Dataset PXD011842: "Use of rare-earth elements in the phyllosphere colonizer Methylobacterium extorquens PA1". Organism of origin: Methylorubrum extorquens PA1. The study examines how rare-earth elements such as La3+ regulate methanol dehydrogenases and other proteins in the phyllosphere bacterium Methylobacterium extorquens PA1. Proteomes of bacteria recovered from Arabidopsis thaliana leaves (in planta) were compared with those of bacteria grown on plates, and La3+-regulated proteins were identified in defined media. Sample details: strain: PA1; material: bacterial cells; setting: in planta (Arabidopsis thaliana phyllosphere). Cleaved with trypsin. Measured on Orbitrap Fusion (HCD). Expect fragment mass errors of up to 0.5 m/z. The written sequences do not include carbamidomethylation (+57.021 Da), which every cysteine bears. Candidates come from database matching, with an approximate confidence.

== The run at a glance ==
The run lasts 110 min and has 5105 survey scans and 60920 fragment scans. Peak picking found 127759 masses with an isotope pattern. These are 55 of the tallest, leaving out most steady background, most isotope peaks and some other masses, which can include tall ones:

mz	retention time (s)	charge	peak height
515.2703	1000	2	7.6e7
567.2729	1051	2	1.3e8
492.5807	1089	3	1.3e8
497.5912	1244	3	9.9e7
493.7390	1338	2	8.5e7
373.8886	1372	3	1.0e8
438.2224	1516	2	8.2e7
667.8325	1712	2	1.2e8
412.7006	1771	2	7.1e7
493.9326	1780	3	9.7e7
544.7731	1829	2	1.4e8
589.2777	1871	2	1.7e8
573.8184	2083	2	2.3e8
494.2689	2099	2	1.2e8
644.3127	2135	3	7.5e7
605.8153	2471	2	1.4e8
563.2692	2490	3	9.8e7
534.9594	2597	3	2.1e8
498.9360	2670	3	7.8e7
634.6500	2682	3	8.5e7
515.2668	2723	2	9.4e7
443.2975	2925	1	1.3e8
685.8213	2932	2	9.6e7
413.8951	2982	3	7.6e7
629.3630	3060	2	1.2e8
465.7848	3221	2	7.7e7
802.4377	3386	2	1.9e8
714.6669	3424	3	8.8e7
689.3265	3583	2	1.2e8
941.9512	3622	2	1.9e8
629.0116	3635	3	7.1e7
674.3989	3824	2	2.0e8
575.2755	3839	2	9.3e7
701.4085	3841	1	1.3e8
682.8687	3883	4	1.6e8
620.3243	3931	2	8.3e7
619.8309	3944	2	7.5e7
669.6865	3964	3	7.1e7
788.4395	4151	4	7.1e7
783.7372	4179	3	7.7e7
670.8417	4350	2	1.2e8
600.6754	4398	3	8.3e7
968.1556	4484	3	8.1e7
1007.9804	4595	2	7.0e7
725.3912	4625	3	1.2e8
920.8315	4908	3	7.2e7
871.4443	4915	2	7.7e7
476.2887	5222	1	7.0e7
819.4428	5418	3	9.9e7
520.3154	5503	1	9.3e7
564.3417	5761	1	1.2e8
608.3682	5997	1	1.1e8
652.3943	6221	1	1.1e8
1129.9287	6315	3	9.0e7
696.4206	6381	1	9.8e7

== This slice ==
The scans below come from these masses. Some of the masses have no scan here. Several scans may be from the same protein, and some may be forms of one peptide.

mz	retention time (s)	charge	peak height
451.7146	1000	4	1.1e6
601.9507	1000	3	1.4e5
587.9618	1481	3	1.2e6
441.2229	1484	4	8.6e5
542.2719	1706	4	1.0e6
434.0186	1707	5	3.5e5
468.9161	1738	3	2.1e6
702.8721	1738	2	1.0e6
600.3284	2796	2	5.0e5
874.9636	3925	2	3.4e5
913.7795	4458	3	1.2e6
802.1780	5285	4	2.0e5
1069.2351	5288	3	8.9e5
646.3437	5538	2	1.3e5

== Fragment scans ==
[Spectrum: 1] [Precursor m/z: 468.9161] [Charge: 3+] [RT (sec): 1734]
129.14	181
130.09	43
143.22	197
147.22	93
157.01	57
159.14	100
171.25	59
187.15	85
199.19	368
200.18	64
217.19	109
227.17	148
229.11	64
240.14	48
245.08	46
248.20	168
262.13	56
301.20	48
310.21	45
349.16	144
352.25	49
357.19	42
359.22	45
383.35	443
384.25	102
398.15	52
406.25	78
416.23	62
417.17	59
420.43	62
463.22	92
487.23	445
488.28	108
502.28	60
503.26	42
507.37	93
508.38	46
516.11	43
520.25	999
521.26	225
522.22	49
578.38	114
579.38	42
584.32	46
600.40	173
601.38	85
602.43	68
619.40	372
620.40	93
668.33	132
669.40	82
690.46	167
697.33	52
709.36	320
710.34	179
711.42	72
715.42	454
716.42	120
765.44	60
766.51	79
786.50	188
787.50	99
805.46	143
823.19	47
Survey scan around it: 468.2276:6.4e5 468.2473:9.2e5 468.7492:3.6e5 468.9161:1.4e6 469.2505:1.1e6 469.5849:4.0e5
Putative peptide: KATDALDAVGNTTK
How sure: secure
Competing matches: -
Protein: K(+)-insensitive pyrophosphate-energized proton pump (hppA, A0AAX3WB04, Methylorubrum extorquens)
Annotation:
mz,ion
147.22,y1
248.20,y2
349.16,y3
520.25,y5
619.40,y6
310.21,y6^2+
690.46,y7
805.46,y8
301.20,b3
416.23,b4
487.23,b5
600.40,b6
715.42,b7
786.50,b8
129.14,y1-H2O
502.28,y5-H2O
488.28,b5 isotope
521.26,y5 isotope
620.40,y6 isotope
716.42,b7 isotope
787.50,b8 isotope

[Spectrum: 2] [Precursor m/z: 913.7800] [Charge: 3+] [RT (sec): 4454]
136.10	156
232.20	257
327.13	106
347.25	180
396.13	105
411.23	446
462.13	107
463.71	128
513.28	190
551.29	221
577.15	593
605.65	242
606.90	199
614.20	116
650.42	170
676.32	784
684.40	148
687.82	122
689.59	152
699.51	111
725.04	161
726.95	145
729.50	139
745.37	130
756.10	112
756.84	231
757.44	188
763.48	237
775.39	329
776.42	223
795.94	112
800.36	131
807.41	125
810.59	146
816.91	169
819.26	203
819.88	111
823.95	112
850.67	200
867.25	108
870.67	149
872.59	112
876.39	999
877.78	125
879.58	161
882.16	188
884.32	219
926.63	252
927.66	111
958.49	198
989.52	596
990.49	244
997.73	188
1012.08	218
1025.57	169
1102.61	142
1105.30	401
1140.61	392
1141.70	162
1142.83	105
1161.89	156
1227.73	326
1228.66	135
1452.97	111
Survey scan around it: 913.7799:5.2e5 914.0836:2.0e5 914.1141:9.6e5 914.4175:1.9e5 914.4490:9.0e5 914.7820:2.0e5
Putative peptide: RGGEIYSYVDSPAGGQIITVVDDDGR
How sure: secure
Competing matches: -
Protein: OmpA-like domain-containing protein (TK0001_0452, A0A2N9AI71, Methylorubrum extorquens)
Annotation:
mz,ion
232.20,y2
347.25,y3
462.13,y4
577.15,y5
775.39,y7
876.39,y8
989.52,y9
1102.61,y10
756.84,y15^2+
800.36,y16^2+
513.28,b5
763.48,b7
463.71,b8^2+
1025.57,b9
1140.61,b10
1227.73,b11
726.95,b14^2+
819.26,b16^2+
699.51,y14-H2O^2+
745.37,b7-H2O
689.59,b13-H2O^2+
810.59,b16-H2O^2+
676.32,y6 or b6
136.10,imm Y
990.49,y9 isotope
1141.70,b10 isotope
1228.66,b11 isotope

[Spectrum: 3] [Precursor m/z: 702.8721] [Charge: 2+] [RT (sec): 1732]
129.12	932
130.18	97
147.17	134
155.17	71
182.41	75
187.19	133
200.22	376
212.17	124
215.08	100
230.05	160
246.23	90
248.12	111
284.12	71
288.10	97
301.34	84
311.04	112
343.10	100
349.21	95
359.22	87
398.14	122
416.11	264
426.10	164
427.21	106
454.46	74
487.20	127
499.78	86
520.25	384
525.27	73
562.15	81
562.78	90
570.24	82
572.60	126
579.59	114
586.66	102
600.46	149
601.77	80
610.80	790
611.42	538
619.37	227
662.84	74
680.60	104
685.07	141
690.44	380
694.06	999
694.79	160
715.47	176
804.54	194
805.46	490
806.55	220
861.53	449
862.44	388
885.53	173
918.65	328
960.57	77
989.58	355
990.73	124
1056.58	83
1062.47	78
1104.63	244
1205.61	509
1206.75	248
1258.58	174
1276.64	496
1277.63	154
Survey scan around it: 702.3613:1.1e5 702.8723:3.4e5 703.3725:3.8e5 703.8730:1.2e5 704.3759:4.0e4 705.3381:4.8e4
The same neutral mass as scan 1, at another charge and at about the same time. The peaks in common include scan 1's b7, y1, y2, y3, y5, y6, y7 and y8.
Putative peptide: KATDALDAVGNTTK
How sure: secure
Competing matches: -
Protein: K(+)-insensitive pyrophosphate-energized proton pump (hppA, A0AAX3WB04, Methylorubrum extorquens)
Annotation:
mz,ion
147.17,y1
248.12,y2
349.21,y3
520.25,y5
619.37,y6
690.44,y7
805.46,y8
918.65,y9
989.58,y10
1104.63,y11
1205.61,y12
1276.64,y13
200.22,b2
301.34,b3
487.20,b5
600.46,b6
715.47,b7
885.53,b9
1056.58,b11
579.59,b12^2+
1258.58,b13
129.12,y1-H2O
284.12,b3-NH3
694.06,precursor-H2O^2+
806.55,y8 isotope
990.73,y10 isotope
1206.75,y12 isotope
1277.63,y13 isotope

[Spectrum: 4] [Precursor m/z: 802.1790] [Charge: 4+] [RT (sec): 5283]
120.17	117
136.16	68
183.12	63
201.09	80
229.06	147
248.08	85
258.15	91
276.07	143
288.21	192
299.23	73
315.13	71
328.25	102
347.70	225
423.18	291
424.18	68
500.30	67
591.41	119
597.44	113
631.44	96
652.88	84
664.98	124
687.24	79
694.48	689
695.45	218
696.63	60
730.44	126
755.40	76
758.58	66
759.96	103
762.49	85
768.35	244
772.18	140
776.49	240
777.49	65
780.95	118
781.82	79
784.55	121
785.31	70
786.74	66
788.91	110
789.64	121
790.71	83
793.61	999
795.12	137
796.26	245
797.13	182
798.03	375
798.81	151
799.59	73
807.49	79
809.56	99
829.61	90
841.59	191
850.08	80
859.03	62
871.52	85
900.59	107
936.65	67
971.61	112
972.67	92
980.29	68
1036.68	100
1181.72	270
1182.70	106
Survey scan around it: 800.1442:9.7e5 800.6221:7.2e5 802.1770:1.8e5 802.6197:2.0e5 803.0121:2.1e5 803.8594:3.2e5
Putative peptide: EVVIINNAYGGAPRPIYEDVVELPPPDIR
How sure: probable
Competing matches: -
Protein: OmpA-like domain-containing protein (TK0001_0452, A0A2N9AI71, Methylorubrum extorquens)
Annotation:
mz,ion
288.21,y2
500.30,y4
597.44,y5
299.23,y5^2+
694.48,y6
347.70,y6^2+
807.49,y7
936.65,y8
229.06,b2
328.25,b3
776.49,b15^2+
1036.68,b19^2+
423.18,b4-H2O
201.09,a2
798.03,precursor-H2O^4+
136.16,imm Y
424.18,b4-H2O isotope
695.45,y6 isotope

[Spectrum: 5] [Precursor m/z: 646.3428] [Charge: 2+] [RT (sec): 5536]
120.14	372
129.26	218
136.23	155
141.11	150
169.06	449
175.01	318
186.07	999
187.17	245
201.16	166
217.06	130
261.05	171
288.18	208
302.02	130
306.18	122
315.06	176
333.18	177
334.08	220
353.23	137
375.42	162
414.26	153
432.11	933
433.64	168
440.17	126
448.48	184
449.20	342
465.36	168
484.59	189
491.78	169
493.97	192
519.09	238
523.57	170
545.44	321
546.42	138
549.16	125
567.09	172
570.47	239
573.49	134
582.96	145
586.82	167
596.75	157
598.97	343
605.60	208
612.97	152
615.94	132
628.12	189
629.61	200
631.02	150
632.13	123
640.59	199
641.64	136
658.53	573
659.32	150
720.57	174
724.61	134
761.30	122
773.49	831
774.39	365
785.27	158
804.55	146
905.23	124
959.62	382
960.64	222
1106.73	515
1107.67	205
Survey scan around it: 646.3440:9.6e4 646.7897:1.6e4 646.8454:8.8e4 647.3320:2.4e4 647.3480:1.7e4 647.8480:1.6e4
Putative peptide: GQFWDLIGSIR
How sure: secure
Competing matches: -
Protein: Ribosome-associated ATPase/putative transporter RbbA (rbbA, A0AAX3WG82, Methylorubrum extorquens)
Annotation:
mz,ion
175.01,y1
288.18,y2
375.42,y3
432.11,y4
545.44,y5
658.53,y6
773.49,y7
959.62,y8
1106.73,y9
186.07,b2
333.18,b3
519.09,b4
414.26,y4-H2O
169.06,b2-NH3
315.06,b3-H2O
120.14,imm F
546.42,y5 isotope
774.39,y7 isotope
960.64,y8 isotope
1107.67,y9 isotope

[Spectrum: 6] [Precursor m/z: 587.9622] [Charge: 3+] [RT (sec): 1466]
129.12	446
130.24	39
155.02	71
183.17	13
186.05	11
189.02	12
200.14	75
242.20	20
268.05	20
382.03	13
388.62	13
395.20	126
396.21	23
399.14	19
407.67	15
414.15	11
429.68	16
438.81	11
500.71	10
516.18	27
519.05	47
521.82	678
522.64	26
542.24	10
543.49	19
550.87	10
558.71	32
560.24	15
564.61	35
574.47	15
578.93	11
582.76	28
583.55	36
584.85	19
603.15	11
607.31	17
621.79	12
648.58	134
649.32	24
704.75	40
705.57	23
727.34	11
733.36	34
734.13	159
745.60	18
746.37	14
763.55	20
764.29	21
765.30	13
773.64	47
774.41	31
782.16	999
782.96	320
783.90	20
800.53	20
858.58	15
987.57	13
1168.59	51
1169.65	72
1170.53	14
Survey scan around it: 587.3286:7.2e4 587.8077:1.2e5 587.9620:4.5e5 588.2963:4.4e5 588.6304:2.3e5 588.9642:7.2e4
Putative peptide: AKPGIMQGTDRPDYGR
How sure: secure
Competing matches: -
Protein: K(+)-insensitive pyrophosphate-energized proton pump (hppA, A0AAX3WB04, Methylorubrum extorquens)
Annotation:
mz,ion
395.20,y3
763.55,y6
519.05,y9^2+
582.76,y10^2+
648.58,y11^2+
704.75,y12^2+
733.36,y13^2+
782.16,y14^2+
521.82,y14^3+
564.61,y15^3+
200.14,b2
396.21,y3 isotope

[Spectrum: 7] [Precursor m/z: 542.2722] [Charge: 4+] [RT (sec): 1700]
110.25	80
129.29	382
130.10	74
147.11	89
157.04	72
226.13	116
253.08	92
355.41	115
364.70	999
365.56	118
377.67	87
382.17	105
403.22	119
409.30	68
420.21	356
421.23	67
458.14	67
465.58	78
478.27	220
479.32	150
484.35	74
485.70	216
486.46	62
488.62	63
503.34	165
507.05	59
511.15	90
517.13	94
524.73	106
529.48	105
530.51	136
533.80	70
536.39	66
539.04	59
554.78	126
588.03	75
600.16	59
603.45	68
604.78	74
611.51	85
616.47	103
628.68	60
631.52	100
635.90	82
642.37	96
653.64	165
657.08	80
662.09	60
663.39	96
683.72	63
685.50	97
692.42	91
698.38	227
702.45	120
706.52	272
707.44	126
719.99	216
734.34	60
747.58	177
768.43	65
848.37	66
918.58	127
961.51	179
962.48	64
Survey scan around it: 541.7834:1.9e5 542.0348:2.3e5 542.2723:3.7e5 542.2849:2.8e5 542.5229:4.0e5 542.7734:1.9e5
Putative peptide: GADVGGDLVGKVEAGIPEDDPR
How sure: probable
Competing matches: -
Protein: K(+)-insensitive pyrophosphate-energized proton pump (hppA, A0AAX3WB04, Methylorubrum extorquens)
Annotation:
mz,ion
631.52,y5
364.70,y6^2+
129.29,b2
685.50,b8
719.99,b16^2+
768.43,b17^2+
157.04,y1-H2O
484.35,y4-H2O
226.13,b3-H2O
382.17,b5-H2O
485.70,b11^2+ or y9^2+
663.39,y12^2+ or b15^2+

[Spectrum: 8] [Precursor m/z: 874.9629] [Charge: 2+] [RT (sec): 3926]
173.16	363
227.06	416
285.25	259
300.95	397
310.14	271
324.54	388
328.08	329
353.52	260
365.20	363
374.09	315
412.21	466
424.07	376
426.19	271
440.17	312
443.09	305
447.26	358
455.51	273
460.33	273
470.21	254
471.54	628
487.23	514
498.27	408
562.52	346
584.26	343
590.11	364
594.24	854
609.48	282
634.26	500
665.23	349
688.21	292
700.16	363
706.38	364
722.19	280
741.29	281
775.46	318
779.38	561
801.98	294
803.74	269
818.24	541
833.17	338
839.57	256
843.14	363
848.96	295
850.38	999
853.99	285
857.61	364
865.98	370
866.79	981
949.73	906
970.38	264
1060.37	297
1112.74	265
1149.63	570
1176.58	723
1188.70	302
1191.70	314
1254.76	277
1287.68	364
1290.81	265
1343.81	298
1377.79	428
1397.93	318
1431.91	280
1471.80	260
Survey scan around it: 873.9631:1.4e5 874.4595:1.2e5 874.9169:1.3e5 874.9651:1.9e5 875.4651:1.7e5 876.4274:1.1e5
Putative peptide: TAQAATQSLGGGLEVAFK
How sure: favoured
Competing matches: -
Protein: K(+)-insensitive pyrophosphate-energized proton pump (hppA, A0AAX3WB04, Methylorubrum extorquens), if the peptide is right
Annotation:
mz,ion
365.20,y3
706.38,y6
1377.79,y14
173.16,b2
300.95,b3
443.09,b5
426.19,b5-NH3
741.29,b8-H2O
865.98,precursor-H2O^2+

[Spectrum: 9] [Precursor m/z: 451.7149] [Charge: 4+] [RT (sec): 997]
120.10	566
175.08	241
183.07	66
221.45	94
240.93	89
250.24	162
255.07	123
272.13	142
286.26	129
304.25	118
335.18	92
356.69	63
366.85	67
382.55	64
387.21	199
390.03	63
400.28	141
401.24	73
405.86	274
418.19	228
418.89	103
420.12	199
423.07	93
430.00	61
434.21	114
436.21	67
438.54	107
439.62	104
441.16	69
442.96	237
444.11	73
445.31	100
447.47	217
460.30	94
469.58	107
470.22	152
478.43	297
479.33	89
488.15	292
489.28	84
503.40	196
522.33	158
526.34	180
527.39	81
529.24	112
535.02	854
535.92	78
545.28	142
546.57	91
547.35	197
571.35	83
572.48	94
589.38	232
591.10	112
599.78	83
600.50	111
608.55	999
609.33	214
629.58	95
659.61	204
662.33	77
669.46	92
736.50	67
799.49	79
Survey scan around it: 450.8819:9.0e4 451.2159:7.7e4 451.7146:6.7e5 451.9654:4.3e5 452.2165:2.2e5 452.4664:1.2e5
Putative peptide: DRDTTFIRHDENER
How sure: secure
Competing matches: -
Protein: OmpA-like domain-containing protein (TK0001_0452, A0A2N9AI71, Methylorubrum extorquens)
Annotation:
mz,ion
175.08,y1
304.25,y2
418.19,y3
547.35,y4
662.33,y5
799.49,y6
478.43,y7^2+
535.02,y8^2+
608.55,y9^2+
272.13,b2
387.21,b3
488.15,b4
736.50,b6
503.40,b8^2+
629.58,b10^2+
529.24,y4-H2O
255.07,b2-NH3
470.22,b4-H2O
447.47,precursor-H2O^4+
120.10,imm F
489.28,b4 isotope

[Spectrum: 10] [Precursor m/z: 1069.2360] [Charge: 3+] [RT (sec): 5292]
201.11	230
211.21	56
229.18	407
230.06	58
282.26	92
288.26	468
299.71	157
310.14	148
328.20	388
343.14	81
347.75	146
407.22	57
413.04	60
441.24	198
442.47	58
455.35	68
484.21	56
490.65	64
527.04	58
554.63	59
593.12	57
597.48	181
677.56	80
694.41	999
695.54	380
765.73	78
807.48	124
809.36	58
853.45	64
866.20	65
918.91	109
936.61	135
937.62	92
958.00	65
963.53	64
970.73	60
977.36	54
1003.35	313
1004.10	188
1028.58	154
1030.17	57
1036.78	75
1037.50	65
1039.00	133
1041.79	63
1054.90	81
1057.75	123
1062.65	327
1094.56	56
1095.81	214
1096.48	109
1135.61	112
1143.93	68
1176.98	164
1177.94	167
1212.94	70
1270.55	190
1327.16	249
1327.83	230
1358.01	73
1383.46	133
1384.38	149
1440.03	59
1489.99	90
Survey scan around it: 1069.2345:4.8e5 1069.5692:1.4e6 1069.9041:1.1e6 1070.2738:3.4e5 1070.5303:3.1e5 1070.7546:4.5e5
Same neutral mass as scan 4, at another charge and at about the same time. Shared peaks include scan 4's b3, b19^2+, y2, y5, y6, y6^2+, y7 and y8.
Putative peptide: EVVIINNAYGGAPRPIYEDVVELPPPDIR
How sure: secure
Competing matches: -
Protein: OmpA-like domain-containing protein (TK0001_0452, A0A2N9AI71, Methylorubrum extorquens)
Annotation:
mz,ion
288.26,y2
597.48,y5
694.41,y6
347.75,y6^2+
807.48,y7
936.61,y8
1003.35,y17^2+
1039.00,y18^2+
1095.81,y20^2+
1176.98,y21^2+
1212.94,y22^2+
1327.16,y24^2+
1383.46,y25^2+
1440.03,y26^2+
229.18,b2
328.20,b3
441.24,b4
853.45,b8
1036.78,b19^2+
1135.61,b21^2+
211.21,b2-H2O
310.14,b3-H2O
201.11,a2
695.54,y6 isotope
937.62,y8 isotope

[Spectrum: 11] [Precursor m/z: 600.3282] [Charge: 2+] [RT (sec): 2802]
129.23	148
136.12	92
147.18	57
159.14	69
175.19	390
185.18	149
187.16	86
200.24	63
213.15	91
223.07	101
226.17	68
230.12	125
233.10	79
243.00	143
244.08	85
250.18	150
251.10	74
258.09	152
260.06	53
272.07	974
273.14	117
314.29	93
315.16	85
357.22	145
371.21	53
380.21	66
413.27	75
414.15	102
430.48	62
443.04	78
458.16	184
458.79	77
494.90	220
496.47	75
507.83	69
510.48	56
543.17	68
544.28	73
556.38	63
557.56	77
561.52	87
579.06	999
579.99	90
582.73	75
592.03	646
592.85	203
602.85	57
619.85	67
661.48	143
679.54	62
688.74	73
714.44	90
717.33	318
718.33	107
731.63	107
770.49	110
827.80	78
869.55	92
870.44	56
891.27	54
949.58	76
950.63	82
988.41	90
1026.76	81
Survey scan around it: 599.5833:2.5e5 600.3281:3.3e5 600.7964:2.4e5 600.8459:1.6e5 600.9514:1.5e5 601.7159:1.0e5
Putative peptide: [+43.0058]-AAGAVVEEVRR
How sure: probable
Competing matches: -
Protein: K(+)-insensitive pyrophosphate-energized proton pump (hppA, A0AAX3WB04, Methylorubrum extorquens)
Annotation:
mz,ion
175.19,y1
430.48,y3
507.83,y9^2+
314.29,b4
413.27,b5
770.49,b8
869.55,b9
226.17,b3-NH3
870.44,b9 isotope

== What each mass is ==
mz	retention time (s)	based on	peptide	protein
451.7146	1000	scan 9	DRDTTFIRHDENER	OmpA-like domain-containing protein (A0A2N9AI71)
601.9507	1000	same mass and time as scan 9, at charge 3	DRDTTFIRHDENER	OmpA-like domain-containing protein (A0A2N9AI71)
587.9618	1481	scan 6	AKPGIMQGTDRPDYGR	hppA
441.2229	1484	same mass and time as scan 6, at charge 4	AKPGIMQGTDRPDYGR	hppA
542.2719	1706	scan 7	GADVGGDLVGKVEAGIPEDDPR	hppA
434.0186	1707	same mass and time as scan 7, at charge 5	GADVGGDLVGKVEAGIPEDDPR	hppA
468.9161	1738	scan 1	KATDALDAVGNTTK	hppA
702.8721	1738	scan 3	KATDALDAVGNTTK	hppA
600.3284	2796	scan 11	[+43.0058]-AAGAVVEEVRR	hppA
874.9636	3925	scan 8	TAQAATQSLGGGLEVAFK (uncertain)	hppA, if the peptide is right
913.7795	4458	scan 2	RGGEIYSYVDSPAGGQIITVVDDDGR	OmpA-like domain-containing protein (A0A2N9AI71)
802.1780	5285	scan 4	EVVIINNAYGGAPRPIYEDVVELPPPDIR	OmpA-like domain-containing protein (A0A2N9AI71)
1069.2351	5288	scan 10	EVVIINNAYGGAPRPIYEDVVELPPPDIR	OmpA-like domain-containing protein (A0A2N9AI71)
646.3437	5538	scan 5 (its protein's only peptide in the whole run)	GQFWDLIGSIR	rbbA (rests on one peptide)

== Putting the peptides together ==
- Scans 1, 3, 6, 7 and 11: 4 peptides of K(+)-insensitive pyrophosphate-energized proton pump (hppA, A0AAX3WB04, Methylorubrum extorquens). These scans cover residues 187-208, 457-470, 550-560 and 564-579 of its 710 residues. Scan 8 may belong here too.
- Scans 2, 4, 9 and 10: 3 peptides of OmpA-like domain-containing protein (TK0001_0452, A0A2N9AI71, Methylorubrum extorquens). These scans cover residues 456-469, 484-509 and 522-550 of its 730 residues.